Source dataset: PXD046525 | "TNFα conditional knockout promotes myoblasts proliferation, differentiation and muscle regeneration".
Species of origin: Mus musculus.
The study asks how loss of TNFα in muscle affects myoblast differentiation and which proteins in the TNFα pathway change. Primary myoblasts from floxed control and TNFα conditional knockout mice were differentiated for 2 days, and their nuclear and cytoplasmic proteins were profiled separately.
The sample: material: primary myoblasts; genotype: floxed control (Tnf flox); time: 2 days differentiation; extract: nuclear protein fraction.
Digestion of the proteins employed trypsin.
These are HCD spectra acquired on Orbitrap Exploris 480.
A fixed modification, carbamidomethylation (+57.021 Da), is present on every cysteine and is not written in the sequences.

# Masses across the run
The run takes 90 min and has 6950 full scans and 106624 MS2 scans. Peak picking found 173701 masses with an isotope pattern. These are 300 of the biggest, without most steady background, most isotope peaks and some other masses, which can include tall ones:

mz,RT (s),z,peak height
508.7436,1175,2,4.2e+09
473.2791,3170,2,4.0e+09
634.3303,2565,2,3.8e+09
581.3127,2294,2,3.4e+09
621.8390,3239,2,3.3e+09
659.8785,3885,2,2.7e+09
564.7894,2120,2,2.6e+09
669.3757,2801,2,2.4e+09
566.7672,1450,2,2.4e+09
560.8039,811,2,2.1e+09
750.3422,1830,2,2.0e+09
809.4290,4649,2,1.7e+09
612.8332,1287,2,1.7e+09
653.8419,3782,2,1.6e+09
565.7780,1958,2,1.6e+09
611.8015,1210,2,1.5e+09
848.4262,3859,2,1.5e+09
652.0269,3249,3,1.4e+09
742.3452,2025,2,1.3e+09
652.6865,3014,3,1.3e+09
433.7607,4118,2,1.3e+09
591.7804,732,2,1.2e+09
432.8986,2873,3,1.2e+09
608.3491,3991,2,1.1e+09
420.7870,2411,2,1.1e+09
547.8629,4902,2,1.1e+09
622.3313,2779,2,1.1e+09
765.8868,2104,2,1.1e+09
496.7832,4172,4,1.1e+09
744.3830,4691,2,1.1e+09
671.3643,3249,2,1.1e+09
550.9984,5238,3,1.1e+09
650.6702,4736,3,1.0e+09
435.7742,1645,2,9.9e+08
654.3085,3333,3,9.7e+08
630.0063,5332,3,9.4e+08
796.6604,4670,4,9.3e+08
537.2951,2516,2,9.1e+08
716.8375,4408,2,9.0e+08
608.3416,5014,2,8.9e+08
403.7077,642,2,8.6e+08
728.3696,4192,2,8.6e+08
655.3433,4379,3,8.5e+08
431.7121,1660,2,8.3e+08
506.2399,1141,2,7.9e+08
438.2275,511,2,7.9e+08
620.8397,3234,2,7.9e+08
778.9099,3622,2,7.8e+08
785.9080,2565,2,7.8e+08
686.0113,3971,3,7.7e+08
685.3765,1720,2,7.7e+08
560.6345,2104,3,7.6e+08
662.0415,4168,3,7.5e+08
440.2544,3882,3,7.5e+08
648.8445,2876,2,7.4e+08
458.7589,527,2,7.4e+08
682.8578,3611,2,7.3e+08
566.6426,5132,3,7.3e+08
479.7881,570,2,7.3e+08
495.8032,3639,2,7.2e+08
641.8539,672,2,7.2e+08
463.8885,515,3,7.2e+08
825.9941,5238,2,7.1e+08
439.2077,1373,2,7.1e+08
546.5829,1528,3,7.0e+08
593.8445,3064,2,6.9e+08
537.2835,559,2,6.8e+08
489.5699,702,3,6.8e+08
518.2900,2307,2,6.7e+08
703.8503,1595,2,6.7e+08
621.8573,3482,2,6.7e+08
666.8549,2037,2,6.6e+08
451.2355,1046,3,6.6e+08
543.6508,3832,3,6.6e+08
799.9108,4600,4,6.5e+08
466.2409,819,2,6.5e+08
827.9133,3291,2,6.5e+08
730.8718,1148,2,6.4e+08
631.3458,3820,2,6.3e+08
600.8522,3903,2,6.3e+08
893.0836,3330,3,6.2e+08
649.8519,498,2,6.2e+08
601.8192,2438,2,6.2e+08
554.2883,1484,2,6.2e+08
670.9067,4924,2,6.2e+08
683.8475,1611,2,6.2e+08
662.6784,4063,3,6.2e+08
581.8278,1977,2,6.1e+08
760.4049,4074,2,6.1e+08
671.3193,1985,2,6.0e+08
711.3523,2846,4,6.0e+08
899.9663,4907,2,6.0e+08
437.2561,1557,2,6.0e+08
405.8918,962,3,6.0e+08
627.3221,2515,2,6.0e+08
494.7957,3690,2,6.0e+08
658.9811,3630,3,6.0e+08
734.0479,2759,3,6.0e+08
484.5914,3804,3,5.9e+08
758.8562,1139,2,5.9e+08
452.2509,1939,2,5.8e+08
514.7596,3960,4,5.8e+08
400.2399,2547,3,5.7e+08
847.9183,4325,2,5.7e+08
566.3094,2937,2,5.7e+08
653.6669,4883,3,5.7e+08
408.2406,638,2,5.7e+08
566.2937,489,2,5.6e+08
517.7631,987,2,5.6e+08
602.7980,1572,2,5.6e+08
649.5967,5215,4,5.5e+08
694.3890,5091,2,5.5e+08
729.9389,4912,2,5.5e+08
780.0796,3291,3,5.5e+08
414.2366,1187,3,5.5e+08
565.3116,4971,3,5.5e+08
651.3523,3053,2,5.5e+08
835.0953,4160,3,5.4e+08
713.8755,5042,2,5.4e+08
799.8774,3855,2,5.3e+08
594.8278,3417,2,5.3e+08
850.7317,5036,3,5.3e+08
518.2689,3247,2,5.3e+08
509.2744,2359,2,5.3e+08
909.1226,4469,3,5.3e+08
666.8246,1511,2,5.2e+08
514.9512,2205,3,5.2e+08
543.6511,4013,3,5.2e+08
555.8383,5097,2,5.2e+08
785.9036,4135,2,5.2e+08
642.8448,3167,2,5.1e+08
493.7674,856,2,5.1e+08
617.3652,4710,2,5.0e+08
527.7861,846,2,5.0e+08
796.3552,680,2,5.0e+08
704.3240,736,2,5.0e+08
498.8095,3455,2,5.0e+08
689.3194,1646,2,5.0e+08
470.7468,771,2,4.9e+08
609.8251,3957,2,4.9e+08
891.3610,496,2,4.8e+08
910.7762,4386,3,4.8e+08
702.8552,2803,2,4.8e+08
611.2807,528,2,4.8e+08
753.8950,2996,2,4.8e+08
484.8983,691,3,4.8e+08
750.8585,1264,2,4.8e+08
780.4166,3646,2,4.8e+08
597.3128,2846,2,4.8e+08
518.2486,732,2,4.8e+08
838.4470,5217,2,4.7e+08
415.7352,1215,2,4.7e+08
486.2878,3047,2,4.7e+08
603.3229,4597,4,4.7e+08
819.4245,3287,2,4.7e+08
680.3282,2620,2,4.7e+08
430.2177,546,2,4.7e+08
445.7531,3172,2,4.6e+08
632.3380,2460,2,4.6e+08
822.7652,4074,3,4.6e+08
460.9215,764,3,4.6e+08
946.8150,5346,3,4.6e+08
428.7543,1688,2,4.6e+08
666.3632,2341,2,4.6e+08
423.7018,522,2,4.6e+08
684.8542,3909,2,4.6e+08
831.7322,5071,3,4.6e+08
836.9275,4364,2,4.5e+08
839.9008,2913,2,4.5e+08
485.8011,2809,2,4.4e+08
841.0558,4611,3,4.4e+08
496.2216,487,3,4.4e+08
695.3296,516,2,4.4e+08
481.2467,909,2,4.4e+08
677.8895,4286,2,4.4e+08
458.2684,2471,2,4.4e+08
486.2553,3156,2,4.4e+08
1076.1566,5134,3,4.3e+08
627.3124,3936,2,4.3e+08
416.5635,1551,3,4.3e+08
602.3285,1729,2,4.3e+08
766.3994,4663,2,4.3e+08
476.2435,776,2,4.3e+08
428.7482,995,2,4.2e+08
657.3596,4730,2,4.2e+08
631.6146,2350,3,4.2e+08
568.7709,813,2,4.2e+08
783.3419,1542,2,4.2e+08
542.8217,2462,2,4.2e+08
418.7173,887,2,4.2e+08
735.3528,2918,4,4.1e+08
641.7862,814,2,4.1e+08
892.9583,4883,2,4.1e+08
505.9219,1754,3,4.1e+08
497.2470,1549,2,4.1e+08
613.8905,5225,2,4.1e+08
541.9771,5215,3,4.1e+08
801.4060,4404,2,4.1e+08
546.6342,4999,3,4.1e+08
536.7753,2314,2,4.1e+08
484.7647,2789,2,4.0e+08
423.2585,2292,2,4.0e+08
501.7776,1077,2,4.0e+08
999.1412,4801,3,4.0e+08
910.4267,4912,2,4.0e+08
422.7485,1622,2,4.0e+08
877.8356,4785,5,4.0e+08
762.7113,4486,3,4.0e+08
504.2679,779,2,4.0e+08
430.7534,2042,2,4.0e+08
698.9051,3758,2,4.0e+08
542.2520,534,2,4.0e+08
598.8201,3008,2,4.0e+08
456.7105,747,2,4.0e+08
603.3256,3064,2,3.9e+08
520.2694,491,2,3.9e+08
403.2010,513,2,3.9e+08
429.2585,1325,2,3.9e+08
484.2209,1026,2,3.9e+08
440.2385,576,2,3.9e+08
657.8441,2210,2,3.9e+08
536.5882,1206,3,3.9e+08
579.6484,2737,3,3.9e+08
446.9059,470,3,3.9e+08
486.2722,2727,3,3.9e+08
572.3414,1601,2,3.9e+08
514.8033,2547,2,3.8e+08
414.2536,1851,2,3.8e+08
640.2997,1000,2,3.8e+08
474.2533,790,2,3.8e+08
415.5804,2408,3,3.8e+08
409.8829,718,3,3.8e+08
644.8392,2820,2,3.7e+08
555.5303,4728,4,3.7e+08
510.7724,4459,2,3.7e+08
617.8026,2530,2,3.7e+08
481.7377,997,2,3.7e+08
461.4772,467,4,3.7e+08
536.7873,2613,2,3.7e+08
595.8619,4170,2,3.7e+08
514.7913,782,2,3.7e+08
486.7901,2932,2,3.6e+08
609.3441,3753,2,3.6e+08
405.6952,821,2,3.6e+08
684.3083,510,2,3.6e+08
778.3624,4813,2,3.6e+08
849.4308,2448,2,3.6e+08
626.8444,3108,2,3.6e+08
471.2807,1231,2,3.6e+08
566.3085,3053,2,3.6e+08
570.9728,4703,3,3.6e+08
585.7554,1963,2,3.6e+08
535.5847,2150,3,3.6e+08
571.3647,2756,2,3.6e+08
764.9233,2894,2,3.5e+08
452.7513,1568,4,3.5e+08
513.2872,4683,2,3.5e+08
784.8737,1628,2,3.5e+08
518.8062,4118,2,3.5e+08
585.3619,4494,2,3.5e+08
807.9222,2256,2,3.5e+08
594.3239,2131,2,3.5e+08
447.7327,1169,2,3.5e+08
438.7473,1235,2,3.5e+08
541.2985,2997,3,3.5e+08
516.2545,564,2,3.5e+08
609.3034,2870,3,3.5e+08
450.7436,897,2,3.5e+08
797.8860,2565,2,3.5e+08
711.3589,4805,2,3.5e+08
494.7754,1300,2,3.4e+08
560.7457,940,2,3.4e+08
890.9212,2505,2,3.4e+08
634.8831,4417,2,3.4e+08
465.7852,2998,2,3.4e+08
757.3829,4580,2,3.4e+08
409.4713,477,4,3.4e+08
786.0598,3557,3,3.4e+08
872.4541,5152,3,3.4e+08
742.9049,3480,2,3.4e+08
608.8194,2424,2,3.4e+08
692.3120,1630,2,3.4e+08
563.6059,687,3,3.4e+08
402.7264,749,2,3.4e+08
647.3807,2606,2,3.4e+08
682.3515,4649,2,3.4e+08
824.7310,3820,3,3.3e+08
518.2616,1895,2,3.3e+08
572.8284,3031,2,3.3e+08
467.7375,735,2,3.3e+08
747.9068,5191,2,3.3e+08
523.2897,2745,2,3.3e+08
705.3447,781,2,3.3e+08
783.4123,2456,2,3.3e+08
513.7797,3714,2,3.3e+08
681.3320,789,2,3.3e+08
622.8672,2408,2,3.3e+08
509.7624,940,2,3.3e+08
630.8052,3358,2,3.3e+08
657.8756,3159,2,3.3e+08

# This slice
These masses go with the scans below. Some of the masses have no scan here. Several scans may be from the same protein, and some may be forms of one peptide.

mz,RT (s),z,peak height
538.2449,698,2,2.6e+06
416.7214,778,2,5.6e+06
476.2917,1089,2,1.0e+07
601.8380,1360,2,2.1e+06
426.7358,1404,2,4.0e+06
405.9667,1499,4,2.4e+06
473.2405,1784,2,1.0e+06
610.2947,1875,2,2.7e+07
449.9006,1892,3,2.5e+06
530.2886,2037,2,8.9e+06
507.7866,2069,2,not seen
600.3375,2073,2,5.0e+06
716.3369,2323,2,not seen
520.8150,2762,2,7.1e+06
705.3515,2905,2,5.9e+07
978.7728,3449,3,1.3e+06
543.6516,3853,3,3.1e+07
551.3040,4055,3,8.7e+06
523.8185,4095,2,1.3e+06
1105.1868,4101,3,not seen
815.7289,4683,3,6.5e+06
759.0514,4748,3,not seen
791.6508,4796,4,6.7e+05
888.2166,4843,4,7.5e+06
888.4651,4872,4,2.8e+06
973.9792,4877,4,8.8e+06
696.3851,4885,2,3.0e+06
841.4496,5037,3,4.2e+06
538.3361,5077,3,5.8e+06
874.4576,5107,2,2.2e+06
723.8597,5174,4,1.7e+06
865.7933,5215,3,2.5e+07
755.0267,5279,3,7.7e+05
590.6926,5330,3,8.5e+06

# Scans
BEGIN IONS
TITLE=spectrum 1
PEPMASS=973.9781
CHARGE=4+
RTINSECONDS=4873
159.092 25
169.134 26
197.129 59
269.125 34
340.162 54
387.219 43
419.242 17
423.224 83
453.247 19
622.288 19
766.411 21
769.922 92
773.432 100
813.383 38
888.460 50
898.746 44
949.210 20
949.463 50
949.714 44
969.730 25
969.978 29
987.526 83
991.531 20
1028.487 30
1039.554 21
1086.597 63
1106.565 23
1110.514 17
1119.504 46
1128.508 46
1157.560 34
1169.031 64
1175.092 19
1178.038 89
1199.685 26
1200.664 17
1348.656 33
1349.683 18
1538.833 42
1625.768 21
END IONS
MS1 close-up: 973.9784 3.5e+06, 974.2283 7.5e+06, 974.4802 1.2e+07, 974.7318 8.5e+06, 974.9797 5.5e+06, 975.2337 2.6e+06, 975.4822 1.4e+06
Peptide: RPPGPASQSLWGNPTQYPFWPGGMDEPSITDLHTR (prob. 0.60); another sequence or form (prob. 0.40)
Protein: Superkiller complex protein 2 (Skic2, Q6NZR5), if the peptide is right
Ion assignments:
159.092 → Imm-W
813.383 → y15++
991.531 → b10
1028.487 → y18++
1039.554 → y9
1348.656 → b13
1625.768 → y15

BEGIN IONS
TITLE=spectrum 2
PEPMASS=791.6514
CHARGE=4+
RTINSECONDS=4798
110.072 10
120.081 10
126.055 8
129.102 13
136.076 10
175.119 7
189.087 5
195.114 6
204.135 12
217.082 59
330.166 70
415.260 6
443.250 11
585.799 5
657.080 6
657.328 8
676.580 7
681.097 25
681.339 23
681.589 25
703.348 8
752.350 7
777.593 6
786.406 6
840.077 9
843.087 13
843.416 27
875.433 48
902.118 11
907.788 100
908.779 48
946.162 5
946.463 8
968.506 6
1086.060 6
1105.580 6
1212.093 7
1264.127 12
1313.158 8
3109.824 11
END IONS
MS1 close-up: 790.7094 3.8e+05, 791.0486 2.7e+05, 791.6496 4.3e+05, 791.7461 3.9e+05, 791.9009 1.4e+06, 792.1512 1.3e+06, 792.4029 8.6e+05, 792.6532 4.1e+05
Peptide: SELLPPPQMEESELHEVLHHTLANIDGK (prob. 0.90)
Protein: eIF-2-alpha kinase GCN2 (Eif2ak4, Q9QZ05)
Ion assignments:
110.072 → Imm-H
129.102 → y1-H2O
189.087 → a2
195.114 → int. PP
204.135 → y2
217.082 → b2
330.166 → b3
443.250 → b4
681.339 → y18+++
843.087 → y22+++
843.416 → y22+++ 13C
875.433 → y23+++
907.788 → y24+++
968.506 → y9
1086.060 → y19++
1105.580 → y10
1264.127 → y22++

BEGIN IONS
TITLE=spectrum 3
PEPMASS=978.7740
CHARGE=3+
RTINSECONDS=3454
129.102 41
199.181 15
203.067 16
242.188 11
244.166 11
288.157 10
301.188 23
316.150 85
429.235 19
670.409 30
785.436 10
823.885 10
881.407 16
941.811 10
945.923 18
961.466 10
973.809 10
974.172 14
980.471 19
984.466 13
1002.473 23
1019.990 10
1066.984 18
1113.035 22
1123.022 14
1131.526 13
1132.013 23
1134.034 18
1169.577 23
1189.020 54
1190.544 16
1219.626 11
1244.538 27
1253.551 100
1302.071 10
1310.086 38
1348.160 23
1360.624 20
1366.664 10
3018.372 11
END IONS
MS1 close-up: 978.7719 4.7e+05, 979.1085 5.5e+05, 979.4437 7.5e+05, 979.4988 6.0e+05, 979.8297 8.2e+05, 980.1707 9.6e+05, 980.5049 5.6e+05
Peptide: SDLIEDEELEDTGKGSEDEWEQVGPK (prob. 0.99)
Protein: Ubiquitin carboxyl-terminal hydrolase 10 (Usp10, P52479)
Ion assignments:
129.102 → y1-H2O
203.067 → b2
244.166 → y2
288.157 → a3
301.188 → y3
316.150 → b3
429.235 → b4
823.885 → y15++
881.407 → y16++
945.923 → y17++
1002.473 → y18++
1066.984 → y19++
1189.020 → y21++
1244.538 → y22-H2O++
1253.551 → y22++
1310.086 → y23++

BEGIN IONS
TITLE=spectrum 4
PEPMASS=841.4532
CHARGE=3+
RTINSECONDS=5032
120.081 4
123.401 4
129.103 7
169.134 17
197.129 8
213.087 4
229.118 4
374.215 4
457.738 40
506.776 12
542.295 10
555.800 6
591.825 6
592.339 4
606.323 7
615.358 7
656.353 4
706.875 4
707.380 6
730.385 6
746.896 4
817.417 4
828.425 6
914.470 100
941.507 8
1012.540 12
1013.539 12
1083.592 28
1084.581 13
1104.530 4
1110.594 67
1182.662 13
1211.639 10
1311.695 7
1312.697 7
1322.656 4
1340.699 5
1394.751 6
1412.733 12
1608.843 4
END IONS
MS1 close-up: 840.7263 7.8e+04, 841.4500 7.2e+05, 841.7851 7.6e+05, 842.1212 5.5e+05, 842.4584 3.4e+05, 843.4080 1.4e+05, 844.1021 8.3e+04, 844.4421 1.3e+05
Peptide: KTDPWSLLAAVETPVPSDLQAQR (prob. 0.90)
Protein: Superkiller complex protein 2 (Skic2, Q6NZR5)
Ion assignments:
169.134 → int. PV-CO
197.129 → int. PV
213.087 → int. DP
229.118 → int. VE
374.215 → y3
457.738 → y8++
506.776 → b9++
542.295 → b10++
555.800 → y10++
591.825 → b11++
606.323 → y11++
615.358 → y5
656.353 → b12++
706.875 → b13++
707.380 → b13++ 13C
730.385 → y6
746.896 → b14-NH3++
817.417 → y7
828.425 → b7
914.470 → y8
941.507 → b8
1012.540 → b9
1013.539 → y9
1083.592 → b10
1110.594 → y10
1182.662 → b11
1211.639 → y11
1311.695 → b12
1312.697 → b12 13C
1412.733 → b13

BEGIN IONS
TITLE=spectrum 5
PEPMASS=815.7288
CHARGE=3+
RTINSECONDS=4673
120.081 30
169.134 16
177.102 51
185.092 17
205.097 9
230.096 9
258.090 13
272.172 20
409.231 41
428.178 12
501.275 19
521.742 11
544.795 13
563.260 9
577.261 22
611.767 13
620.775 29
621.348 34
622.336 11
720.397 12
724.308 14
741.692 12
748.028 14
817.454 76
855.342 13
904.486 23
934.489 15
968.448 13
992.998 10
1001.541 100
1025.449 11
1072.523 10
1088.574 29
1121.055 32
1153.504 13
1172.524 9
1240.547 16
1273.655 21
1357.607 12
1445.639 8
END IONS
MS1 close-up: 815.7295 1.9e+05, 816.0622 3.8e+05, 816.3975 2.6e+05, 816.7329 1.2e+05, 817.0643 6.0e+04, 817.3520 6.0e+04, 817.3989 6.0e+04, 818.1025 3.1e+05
Peptide: GFPCSLEHMLGQSPSPVSYVPR (prob. 0.90)
Protein: UDP-glucuronosyltransferase 1A6 (Ugt1a6, Q64435)
Ion assignments:
120.081 → Imm-F
177.102 → a2
185.092 → int. SP
205.097 → b2
230.096 → int. PC-CO
258.090 → int. PC
272.172 → y2
409.231 → y7++
501.275 → y9++
544.795 → y10++
621.348 → y5
720.397 → y6
724.308 → int. PCSLEH
817.454 → y7
904.486 → y8
1001.541 → y9
1072.523 → y19++
1088.574 → y10
1121.055 → y20++
1172.524 → b10
1273.655 → y12
1357.607 → b12

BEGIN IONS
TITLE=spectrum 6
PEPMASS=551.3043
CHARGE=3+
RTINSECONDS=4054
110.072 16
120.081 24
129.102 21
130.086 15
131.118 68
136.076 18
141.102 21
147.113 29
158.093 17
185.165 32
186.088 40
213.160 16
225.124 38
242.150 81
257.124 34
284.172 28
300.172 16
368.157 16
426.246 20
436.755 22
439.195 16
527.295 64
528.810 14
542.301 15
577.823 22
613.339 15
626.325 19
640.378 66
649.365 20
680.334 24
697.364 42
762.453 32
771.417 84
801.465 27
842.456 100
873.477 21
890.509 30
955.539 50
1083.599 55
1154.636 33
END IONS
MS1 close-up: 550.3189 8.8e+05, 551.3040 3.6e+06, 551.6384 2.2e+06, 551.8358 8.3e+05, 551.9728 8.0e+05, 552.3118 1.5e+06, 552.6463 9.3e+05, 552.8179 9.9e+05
Peptide: LQNAAAGALAMLTAAHK (prob. 0.99)
Protein: Protein unc-45 homolog B (Unc45b, Q8CGY6)
Ion assignments:
110.072 → Imm-H
129.102 → y1-H2O
130.086 → y1-NH3
147.113 → y1
158.093 → int. NA-CO
186.088 → int. NA
225.124 → b2-NH3
242.150 → b2
257.124 → int. NAA
284.172 → y2
426.246 → y4
527.295 → y5
542.301 → y11++
577.823 → y12++
613.339 → y13++
626.325 → b7
640.378 → y6
680.334 → b8-NH3
697.364 → b8
771.417 → y7
842.456 → y8
955.539 → y9
1083.599 → y11
1154.636 → y12

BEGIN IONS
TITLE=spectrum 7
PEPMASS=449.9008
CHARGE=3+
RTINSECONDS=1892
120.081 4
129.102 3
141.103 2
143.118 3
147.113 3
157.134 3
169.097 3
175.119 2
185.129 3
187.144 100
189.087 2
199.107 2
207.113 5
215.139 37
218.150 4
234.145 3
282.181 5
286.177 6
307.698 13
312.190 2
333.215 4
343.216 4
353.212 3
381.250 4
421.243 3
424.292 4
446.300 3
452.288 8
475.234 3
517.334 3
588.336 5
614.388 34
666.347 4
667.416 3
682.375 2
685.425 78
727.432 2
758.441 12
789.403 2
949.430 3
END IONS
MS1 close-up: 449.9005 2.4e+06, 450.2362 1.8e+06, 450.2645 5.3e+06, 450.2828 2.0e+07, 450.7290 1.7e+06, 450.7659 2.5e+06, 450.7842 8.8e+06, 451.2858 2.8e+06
Peptide: LATLCSNLYHR (prob. 0.90)
Protein: Schlafen family member 5 (Slfn5, Q8CBA2)
Ion assignments:
157.134 → a2
175.119 → y1
185.129 → b2
286.177 → b3
381.250 → b4-H2O
789.403 → y6
949.430 → y7
Likely co-fragmented peptide: TIAPALVSK (2+, m/z 450.28): y1 147.113, b2 215.139, y2 234.145, y3 333.215, y4 446.300, y5 517.334, y6 614.388, y7 685.425

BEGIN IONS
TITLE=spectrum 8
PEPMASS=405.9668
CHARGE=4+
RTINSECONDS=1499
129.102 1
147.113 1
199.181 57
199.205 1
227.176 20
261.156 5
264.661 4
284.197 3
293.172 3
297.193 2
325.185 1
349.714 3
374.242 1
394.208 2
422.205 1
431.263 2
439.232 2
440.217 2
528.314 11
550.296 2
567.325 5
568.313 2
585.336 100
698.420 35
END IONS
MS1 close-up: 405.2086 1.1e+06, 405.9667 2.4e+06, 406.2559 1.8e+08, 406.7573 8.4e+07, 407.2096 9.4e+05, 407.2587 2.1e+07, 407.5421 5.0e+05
Peptide: unknown
A peptide near this m/z would explain some peaks: ILGPGLNK (2+, m/z 406.26): y1 147.113, b2 227.176, y2 261.156, b3 284.197, y3 374.242, y4 431.263, y5 528.314, y6 585.336, y7 698.420

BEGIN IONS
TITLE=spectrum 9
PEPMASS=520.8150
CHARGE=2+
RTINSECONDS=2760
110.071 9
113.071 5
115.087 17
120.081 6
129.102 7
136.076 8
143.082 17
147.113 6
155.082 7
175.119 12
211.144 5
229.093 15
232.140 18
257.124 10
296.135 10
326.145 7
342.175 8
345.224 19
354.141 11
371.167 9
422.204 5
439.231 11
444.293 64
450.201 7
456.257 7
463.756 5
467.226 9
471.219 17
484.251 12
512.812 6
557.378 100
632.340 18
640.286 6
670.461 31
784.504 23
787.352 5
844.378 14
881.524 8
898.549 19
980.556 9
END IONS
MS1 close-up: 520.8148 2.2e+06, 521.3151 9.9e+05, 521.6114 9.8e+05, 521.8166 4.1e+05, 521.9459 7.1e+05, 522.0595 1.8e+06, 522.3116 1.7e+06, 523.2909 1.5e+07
Peptide: AANNLIVLGR (prob. 0.99)
Protein: Protein unc-45 homolog B (Unc45b, Q8CGY6)
Ion assignments:
115.087 → a2
143.082 → b2
175.119 → y1
229.093 → int. NN
232.140 → y2
257.124 → b3
342.175 → int. NNL
345.224 → y3
354.141 → b4-NH3
371.167 → b4
444.293 → y4
456.257 → a5
467.226 → b5-NH3
484.251 → b5
557.378 → y5
670.461 → y6
784.504 → y7
881.524 → y8-NH3
898.549 → y8

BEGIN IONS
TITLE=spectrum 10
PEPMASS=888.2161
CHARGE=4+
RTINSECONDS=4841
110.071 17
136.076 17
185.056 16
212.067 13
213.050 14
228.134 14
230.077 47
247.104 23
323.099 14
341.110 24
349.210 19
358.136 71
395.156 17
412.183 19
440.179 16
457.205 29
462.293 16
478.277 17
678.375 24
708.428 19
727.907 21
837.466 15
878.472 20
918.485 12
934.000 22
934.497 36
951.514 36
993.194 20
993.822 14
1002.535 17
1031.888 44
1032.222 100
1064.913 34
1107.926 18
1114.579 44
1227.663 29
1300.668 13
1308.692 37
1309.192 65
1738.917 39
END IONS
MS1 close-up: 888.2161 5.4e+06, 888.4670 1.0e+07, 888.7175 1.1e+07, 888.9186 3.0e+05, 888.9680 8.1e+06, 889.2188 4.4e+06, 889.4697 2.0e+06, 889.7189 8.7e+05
Peptide: DNQVVQLHPSTVLDHKPEWVLYNEFVLTTK (prob. 0.99)
Protein: ATP-dependent RNA helicase DHX15 (Dhx15, O35286)
Ion assignments:
110.071 → Imm-H
136.076 → Imm-Y
212.067 → b2-H2O
213.050 → b2-NH3
228.134 → int. QV
230.077 → b2
341.110 → b3-NH3
349.210 → y3
358.136 → b3
440.179 → b4-NH3
457.205 → b4
462.293 → y4
478.277 → int. VQLH
708.428 → y6
837.466 → y7
918.485 → y23+++
934.000 → y15++
934.497 → y8-NH3
951.514 → y8
1002.535 → y16++
1031.888 → y26+++
1032.222 → y26+++ 13C
1064.913 → y27+++
1114.579 → y9
1227.663 → y10
1300.668 → b12-H2O
1308.692 → y22++
1309.192 → y22++ 13C
1738.917 → y14

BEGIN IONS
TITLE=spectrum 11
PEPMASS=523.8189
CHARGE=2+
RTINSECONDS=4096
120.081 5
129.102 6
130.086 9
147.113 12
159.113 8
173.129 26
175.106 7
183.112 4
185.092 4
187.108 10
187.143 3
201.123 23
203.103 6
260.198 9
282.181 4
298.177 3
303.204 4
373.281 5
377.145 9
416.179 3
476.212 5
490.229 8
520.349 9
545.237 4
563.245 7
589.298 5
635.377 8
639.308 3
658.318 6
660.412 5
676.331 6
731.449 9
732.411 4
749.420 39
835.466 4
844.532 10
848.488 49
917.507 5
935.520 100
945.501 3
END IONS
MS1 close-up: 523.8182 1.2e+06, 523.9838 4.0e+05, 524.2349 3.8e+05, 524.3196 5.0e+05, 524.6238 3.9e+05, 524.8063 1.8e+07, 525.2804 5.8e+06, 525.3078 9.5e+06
Peptide: TTLALMIVGK (prob. 0.99)
Protein: Schlafen family member 5 (Slfn5, Q8CBA2)
Ion assignments:
129.102 → y1-H2O
130.086 → y1-NH3
147.113 → y1
175.106 → a2
185.092 → b2-H2O
187.108 → y2-NH3
203.103 → b2
298.177 → b3-H2O
303.204 → y3
660.412 → y6
731.449 → y7
844.532 → y8
Likely co-fragmented peptide: ISVNDFIIK (2+, m/z 524.81): b2 201.123, y2 260.198, y3 373.281, y4 520.349, y5 635.377, b6 676.331, y6 749.420, y7 848.488, y8 935.520

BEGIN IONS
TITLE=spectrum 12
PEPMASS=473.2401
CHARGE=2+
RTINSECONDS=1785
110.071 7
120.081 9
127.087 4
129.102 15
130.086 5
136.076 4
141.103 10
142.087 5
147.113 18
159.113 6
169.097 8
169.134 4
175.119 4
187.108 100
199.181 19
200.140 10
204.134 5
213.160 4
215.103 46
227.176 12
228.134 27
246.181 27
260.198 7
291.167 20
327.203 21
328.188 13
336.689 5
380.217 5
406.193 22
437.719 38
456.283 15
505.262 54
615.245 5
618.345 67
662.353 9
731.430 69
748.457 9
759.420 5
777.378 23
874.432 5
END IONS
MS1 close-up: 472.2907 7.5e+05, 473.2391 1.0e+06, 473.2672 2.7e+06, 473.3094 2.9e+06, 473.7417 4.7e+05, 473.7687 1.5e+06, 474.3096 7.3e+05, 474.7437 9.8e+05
Peptide: APDSWEIK (prob. 0.99)
Protein: Schlafen family member 5 (Slfn5, Q8CBA2)
Ion assignments:
129.102 → y1-H2O
130.086 → y1-NH3
141.103 → a2
147.113 → y1
169.097 → b2
260.198 → y2
437.719 → y7++
662.353 → y5
777.378 → y6
874.432 → y7
Likely co-fragmented peptide: DVIIVDSGK (2+, m/z 473.27): y2 204.134, b2 215.103, y3 291.167, b3 328.188, y4 406.193, y5 505.262, y6 618.345, y7 731.430

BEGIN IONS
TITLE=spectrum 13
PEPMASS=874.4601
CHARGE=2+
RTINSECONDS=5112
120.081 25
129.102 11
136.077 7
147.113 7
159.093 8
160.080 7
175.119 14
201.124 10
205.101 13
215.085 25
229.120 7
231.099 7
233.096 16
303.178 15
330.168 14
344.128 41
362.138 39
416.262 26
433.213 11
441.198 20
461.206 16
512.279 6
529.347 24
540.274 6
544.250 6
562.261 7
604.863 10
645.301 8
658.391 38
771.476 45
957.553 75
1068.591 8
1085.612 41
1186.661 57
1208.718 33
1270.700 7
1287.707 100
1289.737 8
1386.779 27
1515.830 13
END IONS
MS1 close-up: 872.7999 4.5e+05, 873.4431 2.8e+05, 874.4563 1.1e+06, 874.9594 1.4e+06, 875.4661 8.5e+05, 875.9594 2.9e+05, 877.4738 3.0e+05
Peptide: MTEVTTQWLEILQR (prob. 0.99)
Protein: Protein unc-45 homolog B (Unc45b, Q8CGY6)
Ion assignments:
159.093 → Imm-W
175.119 → y1
201.124 → int. VT
205.101 → a2
215.085 → b2-H2O
229.120 → int. EV
231.099 → int. TE
233.096 → b2
303.178 → y2
330.168 → int. TEV
344.128 → b3-H2O
362.138 → b3
416.262 → y3
433.213 → a4
461.206 → b4
529.347 → y4
658.391 → y5
771.476 → y6
957.553 → y7
1068.591 → y8-NH3
1085.612 → y8
1186.661 → y9
1287.707 → y10
1386.779 → y11
1515.830 → y12

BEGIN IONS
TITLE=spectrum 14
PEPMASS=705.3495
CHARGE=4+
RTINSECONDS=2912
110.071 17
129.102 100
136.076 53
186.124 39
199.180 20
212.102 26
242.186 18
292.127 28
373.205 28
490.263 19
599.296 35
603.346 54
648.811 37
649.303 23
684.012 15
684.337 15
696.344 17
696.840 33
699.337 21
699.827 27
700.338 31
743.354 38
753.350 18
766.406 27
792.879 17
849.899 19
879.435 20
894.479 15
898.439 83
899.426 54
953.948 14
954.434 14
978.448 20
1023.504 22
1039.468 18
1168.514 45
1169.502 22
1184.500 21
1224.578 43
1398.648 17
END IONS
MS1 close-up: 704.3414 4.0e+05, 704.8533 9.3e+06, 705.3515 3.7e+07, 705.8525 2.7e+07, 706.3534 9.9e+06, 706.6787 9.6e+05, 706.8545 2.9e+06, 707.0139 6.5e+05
Peptide: KDFVIYQEPNVSPSHVTENNFPEK (prob. 0.90)
Protein: OTU domain-containing protein 4 (Otud4, B2RRE7)
Ion assignments:
110.071 → Imm-H
129.102 → y1-H2O
136.076 → Imm-Y
212.102 → int. PN
292.127 → int. YQ
373.205 → y3
490.263 → b4
599.296 → y16+++
603.346 → b5
699.827 → y12++
743.354 → y13++
766.406 → b6
792.879 → y14++
849.899 → y15++
894.479 → b7
898.439 → y16++
953.948 → y17-H2O++
954.434 → y17-NH3++
978.448 → y8
1023.504 → b8
1398.648 → y12

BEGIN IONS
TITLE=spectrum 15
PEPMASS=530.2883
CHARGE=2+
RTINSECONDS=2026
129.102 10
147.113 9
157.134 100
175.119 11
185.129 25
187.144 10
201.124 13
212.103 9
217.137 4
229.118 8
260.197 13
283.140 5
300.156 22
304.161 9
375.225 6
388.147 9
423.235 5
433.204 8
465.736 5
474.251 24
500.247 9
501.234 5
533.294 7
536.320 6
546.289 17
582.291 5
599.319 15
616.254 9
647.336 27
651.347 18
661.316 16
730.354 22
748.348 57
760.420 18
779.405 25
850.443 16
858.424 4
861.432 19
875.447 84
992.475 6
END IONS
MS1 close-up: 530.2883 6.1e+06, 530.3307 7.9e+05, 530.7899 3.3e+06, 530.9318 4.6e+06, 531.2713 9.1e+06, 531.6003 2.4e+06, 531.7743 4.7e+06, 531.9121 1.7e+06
Peptide: AIDINSADIK (prob. 0.99)
Protein: Protein unc-45 homolog B (Unc45b, Q8CGY6)
Ion assignments:
129.102 → y1-H2O
147.113 → y1
157.134 → a2
185.129 → b2
201.124 → int. ID-CO
229.118 → int. ID
260.197 → y2
300.156 → b3
375.225 → y3
388.147 → int. NSAD
533.294 → y5
647.336 → y6
760.420 → y7
858.424 → y8-NH3
875.447 → y8

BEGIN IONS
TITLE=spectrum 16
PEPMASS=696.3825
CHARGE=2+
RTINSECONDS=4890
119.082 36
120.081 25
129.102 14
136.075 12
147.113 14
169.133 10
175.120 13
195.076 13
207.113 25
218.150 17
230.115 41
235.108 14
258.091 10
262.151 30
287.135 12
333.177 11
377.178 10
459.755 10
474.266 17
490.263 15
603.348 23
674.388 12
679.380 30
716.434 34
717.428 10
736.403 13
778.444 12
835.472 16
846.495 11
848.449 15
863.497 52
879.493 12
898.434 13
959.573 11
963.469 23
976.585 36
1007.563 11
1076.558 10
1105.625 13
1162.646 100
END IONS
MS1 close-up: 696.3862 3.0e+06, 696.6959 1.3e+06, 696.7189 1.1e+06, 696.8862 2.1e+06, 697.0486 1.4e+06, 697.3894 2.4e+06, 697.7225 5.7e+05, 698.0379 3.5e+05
Peptide: TQGELFLLLDSR (prob. 0.99)
Protein: Superkiller complex protein 2 (Skic2, Q6NZR5)
Ion assignments:
120.081 → Imm-F
175.120 → y1
230.115 → b2
262.151 → y2
287.135 → b3
377.178 → y3
490.263 → y4
603.348 → y5
716.434 → y6
863.497 → y7
976.585 → y8
1105.625 → y9
1162.646 → y10

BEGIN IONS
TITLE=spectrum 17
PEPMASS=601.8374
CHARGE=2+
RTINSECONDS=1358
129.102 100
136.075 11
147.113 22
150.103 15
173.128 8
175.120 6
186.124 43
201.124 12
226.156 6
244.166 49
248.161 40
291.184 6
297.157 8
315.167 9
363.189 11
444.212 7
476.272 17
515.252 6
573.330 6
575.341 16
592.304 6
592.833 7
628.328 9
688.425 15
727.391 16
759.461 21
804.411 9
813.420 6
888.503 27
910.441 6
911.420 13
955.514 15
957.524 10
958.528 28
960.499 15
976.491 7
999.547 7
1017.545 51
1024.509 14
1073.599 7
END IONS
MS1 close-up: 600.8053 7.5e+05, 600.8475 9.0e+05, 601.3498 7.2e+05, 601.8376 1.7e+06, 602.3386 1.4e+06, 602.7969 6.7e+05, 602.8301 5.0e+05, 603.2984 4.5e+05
Peptide: GKEEALVLDTK (prob. 0.99)
Protein: Protein unc-45 homolog B (Unc45b, Q8CGY6)
Ion assignments:
129.102 → y1-H2O
147.113 → y1
186.124 → b2
248.161 → y2
297.157 → b3-H2O
315.167 → b3
363.189 → y3
444.212 → b4
476.272 → y4
515.252 → b5
573.330 → y10++
575.341 → y5
592.833 → parent-H2O++
628.328 → b6
688.425 → y6
727.391 → b7
759.461 → y7
888.503 → y8
955.514 → b9
999.547 → y9-H2O
1017.545 → y9

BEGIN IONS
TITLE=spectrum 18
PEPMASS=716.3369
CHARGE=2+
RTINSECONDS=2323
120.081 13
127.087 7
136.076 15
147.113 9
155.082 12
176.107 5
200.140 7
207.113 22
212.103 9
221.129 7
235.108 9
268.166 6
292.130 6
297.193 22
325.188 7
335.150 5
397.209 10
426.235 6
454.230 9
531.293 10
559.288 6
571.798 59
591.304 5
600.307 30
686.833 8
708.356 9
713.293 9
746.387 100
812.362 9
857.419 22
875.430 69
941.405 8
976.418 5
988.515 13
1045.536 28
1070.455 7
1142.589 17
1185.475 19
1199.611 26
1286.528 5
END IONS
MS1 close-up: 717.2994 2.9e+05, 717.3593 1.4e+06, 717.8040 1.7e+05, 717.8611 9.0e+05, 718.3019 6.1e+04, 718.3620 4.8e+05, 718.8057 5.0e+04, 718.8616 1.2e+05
Peptide: not identified

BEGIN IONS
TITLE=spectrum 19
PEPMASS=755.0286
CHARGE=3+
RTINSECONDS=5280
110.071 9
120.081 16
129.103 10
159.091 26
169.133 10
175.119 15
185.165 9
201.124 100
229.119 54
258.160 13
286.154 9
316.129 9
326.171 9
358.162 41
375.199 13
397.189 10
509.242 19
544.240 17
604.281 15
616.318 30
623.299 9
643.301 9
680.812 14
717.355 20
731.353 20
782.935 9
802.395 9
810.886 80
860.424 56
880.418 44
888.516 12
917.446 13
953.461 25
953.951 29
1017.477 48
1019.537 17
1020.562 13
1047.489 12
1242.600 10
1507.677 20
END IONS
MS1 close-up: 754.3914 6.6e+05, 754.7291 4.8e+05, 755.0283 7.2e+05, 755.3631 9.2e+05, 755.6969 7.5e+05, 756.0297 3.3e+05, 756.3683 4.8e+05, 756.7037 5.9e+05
Peptide: DLEWVIFDEVHYINDAER (prob. 0.99)
Protein: Superkiller complex protein 2 (Skic2, Q6NZR5)
Ion assignments:
110.071 → Imm-H
120.081 → Imm-F
159.091 → Imm-W
175.119 → y1
201.124 → a2
229.119 → b2
286.154 → y2-H2O
316.129 → int. EW
358.162 → b3
375.199 → y3
509.242 → y8++
544.240 → b4
623.299 → y10++
680.812 → y11++
717.355 → y6
810.886 → y13++
860.424 → y14++
880.418 → y7
953.461 → y15++
1017.477 → y8
1507.677 → y12

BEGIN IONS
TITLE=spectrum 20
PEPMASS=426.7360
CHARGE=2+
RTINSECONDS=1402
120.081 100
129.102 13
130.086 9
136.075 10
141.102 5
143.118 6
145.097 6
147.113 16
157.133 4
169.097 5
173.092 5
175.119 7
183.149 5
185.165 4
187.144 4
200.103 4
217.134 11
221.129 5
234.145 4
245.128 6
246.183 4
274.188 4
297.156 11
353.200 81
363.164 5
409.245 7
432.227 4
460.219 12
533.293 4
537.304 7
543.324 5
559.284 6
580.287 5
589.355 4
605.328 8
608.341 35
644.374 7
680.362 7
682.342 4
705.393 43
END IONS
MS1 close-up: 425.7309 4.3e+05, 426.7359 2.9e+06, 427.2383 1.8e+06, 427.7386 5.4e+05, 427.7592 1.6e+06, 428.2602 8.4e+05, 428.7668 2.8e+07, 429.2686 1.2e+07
Peptide: FPAQYVK (prob. 0.99)
Protein: Superkiller complex protein 2 (Skic2, Q6NZR5)
Ion assignments:
120.081 → Imm-F
129.102 → y1-H2O
130.086 → y1-NH3
136.075 → Imm-Y
141.102 → int. PA-CO
147.113 → y1
169.097 → int. PA
200.103 → int. AQ
217.134 → a2
245.128 → b2
246.183 → y2
297.156 → int. PAQ
353.200 → y6++
363.164 → int. AQY
409.245 → y3
460.219 → int. PAQY
537.304 → y4
559.284 → int. PAQYV
608.341 → y5
705.393 → y6

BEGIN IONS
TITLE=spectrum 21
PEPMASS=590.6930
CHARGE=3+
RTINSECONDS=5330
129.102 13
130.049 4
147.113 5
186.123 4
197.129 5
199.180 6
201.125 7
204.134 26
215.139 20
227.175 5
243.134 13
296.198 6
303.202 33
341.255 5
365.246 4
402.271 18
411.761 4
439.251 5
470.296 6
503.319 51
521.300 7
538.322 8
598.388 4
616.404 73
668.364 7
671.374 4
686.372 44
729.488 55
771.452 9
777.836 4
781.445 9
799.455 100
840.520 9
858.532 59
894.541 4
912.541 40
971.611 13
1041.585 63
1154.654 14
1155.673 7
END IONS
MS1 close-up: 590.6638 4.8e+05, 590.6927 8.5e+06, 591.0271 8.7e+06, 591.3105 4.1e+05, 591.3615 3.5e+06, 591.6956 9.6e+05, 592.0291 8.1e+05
Peptide: KLVESELLEILTVVGK (prob. 0.99)
Protein: Protein unc-45 homolog B (Unc45b, Q8CGY6)
Ion assignments:
129.102 → y1-H2O
147.113 → y1
186.123 → y2-H2O
197.129 → int. LT-H2O
199.180 → int. LL-CO
201.125 → int. TV
204.134 → y2
215.139 → int. LT
227.175 → int. LL
243.134 → int. EL
303.202 → y3
341.255 → b3
365.246 → y7++
402.271 → y4
470.296 → b4
503.319 → y5
521.300 → b9++
598.388 → y6-H2O
616.404 → y6
668.364 → b6-H2O
686.372 → b6
729.488 → y7
781.445 → b7-H2O
799.455 → b7
840.520 → y8-H2O
858.532 → y8
912.541 → b8
971.611 → y9
1041.585 → b9
1154.654 → b10

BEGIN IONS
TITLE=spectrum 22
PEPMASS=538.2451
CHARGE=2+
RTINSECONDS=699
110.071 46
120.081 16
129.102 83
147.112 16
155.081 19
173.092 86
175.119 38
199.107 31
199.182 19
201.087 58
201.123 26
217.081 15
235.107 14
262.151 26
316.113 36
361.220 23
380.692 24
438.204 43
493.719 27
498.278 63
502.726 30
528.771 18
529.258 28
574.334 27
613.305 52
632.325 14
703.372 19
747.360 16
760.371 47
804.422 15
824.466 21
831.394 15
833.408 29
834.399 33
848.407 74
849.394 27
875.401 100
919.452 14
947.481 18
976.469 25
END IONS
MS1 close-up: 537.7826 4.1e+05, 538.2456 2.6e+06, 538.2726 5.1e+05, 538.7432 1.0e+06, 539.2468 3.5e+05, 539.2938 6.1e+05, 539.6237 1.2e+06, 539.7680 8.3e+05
Peptide: AEDFDHVSR (prob. 0.99)
Protein: OTU domain-containing protein 4 (Otud4, B2RRE7)
Ion assignments:
110.071 → Imm-H
120.081 → Imm-F
173.092 → a2
175.119 → y1
201.087 → b2
262.151 → y2
316.113 → b3
361.220 → y3
380.692 → y6++
438.204 → y7++
493.719 → y8-H2O++
498.278 → y4
502.726 → y8++
613.305 → y5
760.371 → y6
875.401 → y7

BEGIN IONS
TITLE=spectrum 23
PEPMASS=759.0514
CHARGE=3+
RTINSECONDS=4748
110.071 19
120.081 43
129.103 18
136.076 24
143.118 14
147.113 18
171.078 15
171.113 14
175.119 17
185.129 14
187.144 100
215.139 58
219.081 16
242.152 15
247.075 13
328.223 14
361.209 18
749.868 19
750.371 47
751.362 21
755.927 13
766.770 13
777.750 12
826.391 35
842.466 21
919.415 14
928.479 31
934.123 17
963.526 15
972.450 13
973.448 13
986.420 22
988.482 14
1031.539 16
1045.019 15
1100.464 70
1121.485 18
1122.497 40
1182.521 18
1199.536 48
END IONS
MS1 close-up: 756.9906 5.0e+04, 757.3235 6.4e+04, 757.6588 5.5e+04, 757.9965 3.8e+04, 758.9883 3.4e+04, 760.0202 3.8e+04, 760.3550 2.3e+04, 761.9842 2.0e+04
Peptide: TILYSVANTLVNCTNSYDVK (prob. 0.90)
Protein: Protein unc-45 homolog B (Unc45b, Q8CGY6)
Ion assignments:
129.103 → y1-H2O
136.076 → Imm-Y
143.118 → int. VA-CO
147.113 → y1
171.113 → int. VA
187.144 → a2
215.139 → b2
328.223 → b3
361.209 → y3
826.391 → y7
963.526 → b9
986.420 → y8
1100.464 → y9
1182.521 → y10-NH3
1199.536 → y10

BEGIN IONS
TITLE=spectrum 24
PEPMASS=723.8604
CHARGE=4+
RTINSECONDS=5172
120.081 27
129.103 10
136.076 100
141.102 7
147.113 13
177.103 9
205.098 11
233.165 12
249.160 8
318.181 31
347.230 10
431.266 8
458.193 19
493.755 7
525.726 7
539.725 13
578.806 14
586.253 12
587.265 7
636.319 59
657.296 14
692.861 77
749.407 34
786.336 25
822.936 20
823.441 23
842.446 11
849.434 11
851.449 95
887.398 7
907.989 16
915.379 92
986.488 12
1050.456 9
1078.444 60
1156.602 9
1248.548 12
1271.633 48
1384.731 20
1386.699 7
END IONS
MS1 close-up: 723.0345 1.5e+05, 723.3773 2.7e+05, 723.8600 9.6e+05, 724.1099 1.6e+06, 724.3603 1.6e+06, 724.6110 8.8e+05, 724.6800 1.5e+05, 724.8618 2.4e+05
Peptide: GRQEDAEEYLGFILN[Deamidated]GLHEEMLSLK (prob. 0.99)
Protein: Ubiquitin carboxyl-terminal hydrolase 10 (Usp10, P52479)
Ion assignments:
120.081 → Imm-F
129.103 → y1-H2O
136.076 → Imm-Y
147.113 → y1
177.103 → int. GF-CO
205.098 → int. GF
318.181 → int. LGF
347.230 → y3
431.266 → int. LGFI
458.193 → b8++
493.755 → y8++
539.725 → b9++
578.806 → y10++
586.253 → b5
587.265 → b10-H2O++
636.319 → y11++
657.296 → b6
692.861 → y12++
749.407 → y13++
786.336 → b7
822.936 → y14++
823.441 → y14++ 13C
842.446 → y15-H2O++
849.434 → y7
851.449 → y15++
907.989 → y16++
915.379 → b8
986.488 → y8
1078.444 → b9
1156.602 → y10
1248.548 → b11
1271.633 → y11

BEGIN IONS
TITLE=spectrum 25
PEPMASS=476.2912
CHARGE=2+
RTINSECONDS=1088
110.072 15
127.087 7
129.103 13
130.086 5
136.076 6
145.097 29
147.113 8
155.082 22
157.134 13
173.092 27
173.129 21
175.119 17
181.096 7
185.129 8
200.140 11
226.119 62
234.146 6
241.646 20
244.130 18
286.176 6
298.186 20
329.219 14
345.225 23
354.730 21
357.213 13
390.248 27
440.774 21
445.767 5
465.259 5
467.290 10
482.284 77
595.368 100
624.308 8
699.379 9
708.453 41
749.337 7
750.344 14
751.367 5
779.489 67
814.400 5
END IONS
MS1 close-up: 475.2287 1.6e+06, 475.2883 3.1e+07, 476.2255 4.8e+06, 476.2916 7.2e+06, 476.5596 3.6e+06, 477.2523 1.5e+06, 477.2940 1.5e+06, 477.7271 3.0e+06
Peptide: ATAILHAVR (prob. 0.99)
Protein: Protein unc-45 homolog B (Unc45b, Q8CGY6)
Ion assignments:
110.072 → Imm-H
145.097 → a2
155.082 → b2-H2O
157.134 → int. AI-CO
173.092 → b2
175.119 → y1
185.129 → int. AI
226.119 → b3-H2O
241.646 → y4++
244.130 → b3
286.176 → int. TAI
298.186 → y5++
329.219 → a4
345.225 → y3
354.730 → y6++
357.213 → b4
390.248 → y7++
440.774 → y8++
465.259 → y4-NH3
467.290 → parent-H2O++
482.284 → y4
595.368 → y5
708.453 → y6
779.489 → y7

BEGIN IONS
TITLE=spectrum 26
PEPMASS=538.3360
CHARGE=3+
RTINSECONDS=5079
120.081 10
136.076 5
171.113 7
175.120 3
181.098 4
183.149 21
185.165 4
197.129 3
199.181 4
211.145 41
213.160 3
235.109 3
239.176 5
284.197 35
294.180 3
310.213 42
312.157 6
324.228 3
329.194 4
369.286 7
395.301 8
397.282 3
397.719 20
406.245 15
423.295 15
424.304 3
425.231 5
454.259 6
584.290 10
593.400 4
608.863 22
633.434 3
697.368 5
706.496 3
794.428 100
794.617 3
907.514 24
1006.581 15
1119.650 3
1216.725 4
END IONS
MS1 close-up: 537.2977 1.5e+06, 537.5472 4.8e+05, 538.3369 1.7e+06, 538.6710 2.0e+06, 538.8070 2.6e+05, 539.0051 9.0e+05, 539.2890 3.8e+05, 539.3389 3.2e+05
Peptide: LGIIPLVLPLGSHQR (prob. 0.99)
Protein: Schlafen family member 5 (Slfn5, Q8CBA2)
Ion assignments:
171.113 → b2
175.120 → y1
183.149 → int. IP-CO
185.165 → int. LV-CO
211.145 → int. IP
213.160 → int. LV
284.197 → b3
310.213 → int. PLV
324.228 → int. IIP
369.286 → a4
397.282 → b4
397.719 → y7++
423.295 → int. IPLV
454.259 → y8++
584.290 → y5
608.863 → y11++
633.434 → int. PLVLPL
697.368 → y6
706.496 → b7
794.428 → y7
907.514 → y8
1006.581 → y9
1119.650 → y10
1216.725 → y11

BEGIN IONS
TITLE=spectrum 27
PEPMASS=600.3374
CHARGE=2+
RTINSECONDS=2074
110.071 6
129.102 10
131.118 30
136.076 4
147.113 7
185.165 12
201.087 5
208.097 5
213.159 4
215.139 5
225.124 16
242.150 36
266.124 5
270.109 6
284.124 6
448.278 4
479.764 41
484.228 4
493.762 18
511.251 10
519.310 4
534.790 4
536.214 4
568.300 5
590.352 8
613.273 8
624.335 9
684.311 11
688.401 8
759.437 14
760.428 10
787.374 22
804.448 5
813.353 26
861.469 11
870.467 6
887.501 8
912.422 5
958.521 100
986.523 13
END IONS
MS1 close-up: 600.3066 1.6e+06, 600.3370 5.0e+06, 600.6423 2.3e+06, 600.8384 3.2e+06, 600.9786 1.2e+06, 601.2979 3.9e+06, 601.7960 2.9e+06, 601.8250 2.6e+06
Peptide: LQPGDVAAISTK (prob. 0.99)
Protein: Superkiller complex protein 2 (Skic2, Q6NZR5)
Ion assignments:
129.102 → y1-H2O
147.113 → y1
225.124 → b2-NH3
242.150 → b2
270.109 → int. PGD
448.278 → y4
479.764 → y10++
511.251 → b5
519.310 → y5
534.790 → y11-H2O++
590.352 → y6
804.448 → y8
861.469 → y9
958.521 → y10

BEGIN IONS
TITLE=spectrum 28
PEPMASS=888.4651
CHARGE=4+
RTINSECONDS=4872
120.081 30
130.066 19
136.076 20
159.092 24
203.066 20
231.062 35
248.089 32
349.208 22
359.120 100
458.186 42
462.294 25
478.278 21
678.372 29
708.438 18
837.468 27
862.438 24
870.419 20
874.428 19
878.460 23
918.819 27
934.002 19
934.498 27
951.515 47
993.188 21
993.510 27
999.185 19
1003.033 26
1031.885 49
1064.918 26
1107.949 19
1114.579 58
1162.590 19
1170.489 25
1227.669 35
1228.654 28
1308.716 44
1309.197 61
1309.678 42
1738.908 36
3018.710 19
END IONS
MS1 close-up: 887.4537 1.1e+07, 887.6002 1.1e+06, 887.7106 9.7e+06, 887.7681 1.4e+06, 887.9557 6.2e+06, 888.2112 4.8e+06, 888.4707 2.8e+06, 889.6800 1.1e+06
Relative to scan 10, the neutral mass is about 1.00 Da heavier. Shared peaks include that scan's y7, y8, y9, y10, y14, y15++, y26+++ and y27+++.
Peptide: DN[Deamidated]QVVQLHPSTVLDHKPEWVLYNEFVLTTK (prob. 0.85); another sequence or form (prob. 0.15)
Protein: ATP-dependent RNA helicase DHX15 (Dhx15, O35286)
Ion assignments:
120.081 → Imm-F
136.076 → Imm-Y
159.092 → Imm-W
203.066 → a2
231.062 → b2
349.208 → y3
359.120 → b3
458.186 → b4
462.294 → y4
478.278 → int. VQLH
708.438 → y6
837.468 → y7
934.002 → y15++
934.498 → y8-NH3
951.515 → y8
1031.885 → y26+++
1064.918 → y27+++
1114.579 → y9
1162.590 → b20++
1227.669 → y10
1308.716 → y11-H2O
1738.908 → y14

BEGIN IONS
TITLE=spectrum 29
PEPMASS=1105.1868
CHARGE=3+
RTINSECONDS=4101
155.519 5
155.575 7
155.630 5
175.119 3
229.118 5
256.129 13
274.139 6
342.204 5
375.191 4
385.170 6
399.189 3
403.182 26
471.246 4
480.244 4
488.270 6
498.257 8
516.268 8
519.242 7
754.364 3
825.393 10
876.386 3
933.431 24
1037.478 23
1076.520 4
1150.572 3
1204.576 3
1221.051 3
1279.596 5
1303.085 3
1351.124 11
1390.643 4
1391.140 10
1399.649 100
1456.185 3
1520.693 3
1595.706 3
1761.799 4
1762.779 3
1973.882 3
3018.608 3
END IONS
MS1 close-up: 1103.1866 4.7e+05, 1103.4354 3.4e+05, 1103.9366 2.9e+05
Peptide: SSVELPPYSGTLCSIQAEDELPDAGQEHQR (prob. 0.90)
Protein: a variant or close relative of Ubiquitin carboxyl-terminal hydrolase 10 (Usp10, P52479)
Ion assignments:
175.119 → y1
229.118 → int. VE
256.129 → b3-H2O
274.139 → b3
342.204 → int. VEL
375.191 → a4
385.170 → b4-H2O
403.182 → b4
488.270 → a5
498.257 → b5-H2O
516.268 → b5
519.242 → y9++
754.364 → y6
825.393 → y7
1037.478 → y9
1150.572 → y10
1221.051 → y22++
1279.596 → y11
1351.124 → y24++
1390.643 → y25-H2O++
1391.140 → y25-NH3++
1399.649 → y25++
1456.185 → y26++
1520.693 → y27++

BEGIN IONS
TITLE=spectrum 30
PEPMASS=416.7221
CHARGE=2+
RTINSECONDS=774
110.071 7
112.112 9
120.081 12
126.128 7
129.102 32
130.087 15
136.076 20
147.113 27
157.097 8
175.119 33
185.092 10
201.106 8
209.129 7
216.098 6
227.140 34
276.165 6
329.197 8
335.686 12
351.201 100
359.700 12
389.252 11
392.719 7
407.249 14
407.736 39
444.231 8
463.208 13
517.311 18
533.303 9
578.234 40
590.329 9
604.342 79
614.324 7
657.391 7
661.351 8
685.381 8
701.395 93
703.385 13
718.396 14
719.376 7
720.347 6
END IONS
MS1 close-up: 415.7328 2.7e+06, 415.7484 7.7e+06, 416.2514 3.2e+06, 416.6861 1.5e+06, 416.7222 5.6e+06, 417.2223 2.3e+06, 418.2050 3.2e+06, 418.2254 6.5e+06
Peptide: MPSQITR (prob. 0.99)
Protein: OTU domain-containing protein 4 (Otud4, B2RRE7)
Ion assignments:
157.097 → int. PS-CO
175.119 → y1
185.092 → int. PS
201.106 → a2
216.098 → int. SQ
276.165 → y2
351.201 → y6++
389.252 → y3
517.311 → y4
604.342 → y5
701.395 → y6

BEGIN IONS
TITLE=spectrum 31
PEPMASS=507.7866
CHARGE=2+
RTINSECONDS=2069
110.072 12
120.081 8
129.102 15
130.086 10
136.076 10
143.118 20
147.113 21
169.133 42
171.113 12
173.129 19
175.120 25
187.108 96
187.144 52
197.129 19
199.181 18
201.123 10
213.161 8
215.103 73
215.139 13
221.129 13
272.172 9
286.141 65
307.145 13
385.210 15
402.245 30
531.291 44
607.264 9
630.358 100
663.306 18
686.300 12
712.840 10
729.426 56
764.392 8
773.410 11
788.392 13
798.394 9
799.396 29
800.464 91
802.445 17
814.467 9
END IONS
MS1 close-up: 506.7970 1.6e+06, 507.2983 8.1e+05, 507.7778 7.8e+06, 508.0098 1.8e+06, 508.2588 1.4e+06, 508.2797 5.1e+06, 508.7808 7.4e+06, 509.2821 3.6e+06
Peptide: DVAVVEGGLR (prob. 0.90)
Protein: Superkiller complex protein 2 (Skic2, Q6NZR5)
Ion assignments:
143.118 → int. VA-CO
171.113 → int. VA
175.120 → y1
187.108 → a2
215.103 → b2
286.141 → b3
385.210 → b4
402.245 → y4
531.291 → y5
630.358 → y6
729.426 → y7
800.464 → y8

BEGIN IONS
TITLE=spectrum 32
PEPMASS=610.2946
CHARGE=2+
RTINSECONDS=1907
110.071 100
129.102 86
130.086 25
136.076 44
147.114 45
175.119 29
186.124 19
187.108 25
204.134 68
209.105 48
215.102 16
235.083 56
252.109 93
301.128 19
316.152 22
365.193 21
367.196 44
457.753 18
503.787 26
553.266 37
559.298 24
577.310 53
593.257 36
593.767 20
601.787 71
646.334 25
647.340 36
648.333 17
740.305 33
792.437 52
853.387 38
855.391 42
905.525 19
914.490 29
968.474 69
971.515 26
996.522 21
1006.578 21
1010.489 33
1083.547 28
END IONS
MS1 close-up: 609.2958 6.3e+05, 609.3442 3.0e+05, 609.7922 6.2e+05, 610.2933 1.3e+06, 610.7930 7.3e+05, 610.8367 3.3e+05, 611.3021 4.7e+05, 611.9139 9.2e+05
Peptide: NHLDEMLYGK (prob. 0.99)
Protein: Schlafen family member 5 (Slfn5, Q8CBA2)
Ion assignments:
110.071 → Imm-H
129.102 → y1-H2O
130.086 → y1-NH3
136.076 → Imm-Y
147.114 → y1
186.124 → y2-H2O
187.108 → y2-NH3
204.134 → y2
235.083 → b2-NH3
252.109 → b2
365.193 → b3
367.196 → y3
553.266 → y9++
740.305 → b6
853.387 → b7
855.391 → y7
968.474 → y8

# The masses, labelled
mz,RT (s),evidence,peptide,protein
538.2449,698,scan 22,AEDFDHVSR,Otud4
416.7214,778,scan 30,MPSQITR,Otud4
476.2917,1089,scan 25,ATAILHAVR,Unc45b
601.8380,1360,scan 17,GKEEALVLDTK,Unc45b
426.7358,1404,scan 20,FPAQYVK,Skic2
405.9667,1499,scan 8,no label,-
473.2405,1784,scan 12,APDSWEIK,Slfn5
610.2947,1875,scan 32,NHLDEMLYGK,Slfn5
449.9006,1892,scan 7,LATLCSNLYHR,Slfn5
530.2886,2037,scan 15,AIDINSADIK,Unc45b
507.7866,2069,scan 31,DVAVVEGGLR,Skic2
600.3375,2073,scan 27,LQPGDVAAISTK,Skic2
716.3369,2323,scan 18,no label,-
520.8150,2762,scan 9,AANNLIVLGR,Unc45b
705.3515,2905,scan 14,KDFVIYQEPNVSPSHVTENNFPEK,Otud4
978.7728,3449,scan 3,SDLIEDEELEDTGKGSEDEWEQVGPK,Usp10
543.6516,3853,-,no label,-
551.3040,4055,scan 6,LQNAAAGALAMLTAAHK,Unc45b
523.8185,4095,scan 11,TTLALMIVGK,Slfn5
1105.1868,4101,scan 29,SSVELPPYSGTLCSIQAEDELPDAGQEHQR,a variant or close relative of Usp10
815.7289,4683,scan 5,GFPCSLEHMLGQSPSPVSYVPR,Ugt1a6
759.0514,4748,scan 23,TILYSVANTLVNCTNSYDVK,Unc45b
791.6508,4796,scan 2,SELLPPPQMEESELHEVLHHTLANIDGK,Eif2ak4
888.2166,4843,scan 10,DNQVVQLHPSTVLDHKPEWVLYNEFVLTTK,Dhx15
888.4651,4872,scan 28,DN[Deamidated]QVVQLHPSTVLDHKPEWVLYNEFVLTTK,Dhx15
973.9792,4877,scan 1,RPPGPASQSLWGNPTQYPFWPGGMDEPSITDLHTR (uncertain),"Skic2, if the peptide is right"
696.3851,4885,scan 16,TQGELFLLLDSR,Skic2
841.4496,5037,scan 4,KTDPWSLLAAVETPVPSDLQAQR,Skic2
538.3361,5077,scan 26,LGIIPLVLPLGSHQR,Slfn5
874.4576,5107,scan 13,MTEVTTQWLEILQR,Unc45b
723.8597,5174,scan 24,GRQEDAEEYLGFILN[Deamidated]GLHEEMLSLK,Usp10
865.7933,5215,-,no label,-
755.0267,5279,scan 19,DLEWVIFDEVHYINDAER,Skic2
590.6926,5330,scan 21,KLVESELLEILTVVGK,Unc45b

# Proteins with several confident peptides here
- Scans 3, 24 and 29: 3 peptides of Ubiquitin carboxyl-terminal hydrolase 10 (Usp10, P52479) or of its close relatives.
- Scans 4, 16, 19, 20, 27 and 31: 6 peptides of Superkiller complex protein 2 (Skic2, Q6NZR5). These scans cover residues 84-106, 413-430, 496-507, 918-929, 990-999 and 1018-1024 of its 1244 residues. Scan 1 may belong here too.
- Scans 6, 9, 13, 15, 17, 21, 23 and 25: 8 peptides of Protein unc-45 homolog B (Unc45b, Q8CGY6). These scans cover residues 69-78, 158-167, 214-222, 262-272, 570-589, 820-836, 842-855 and 885-900 of its 931 residues.
- Scans 7, 11, 12, 26 and 32: 5 peptides of Schlafen family member 5 (Slfn5, Q8CBA2). These scans cover residues 84-93, 111-121, 305-312, 484-498 and 581-590 of its 884 residues.
- Scans 14, 22 and 30: 3 peptides of OTU domain-containing protein 4 (Otud4, B2RRE7). These scans cover residues 115-138, 413-419 and 426-434 of its 1107 residues.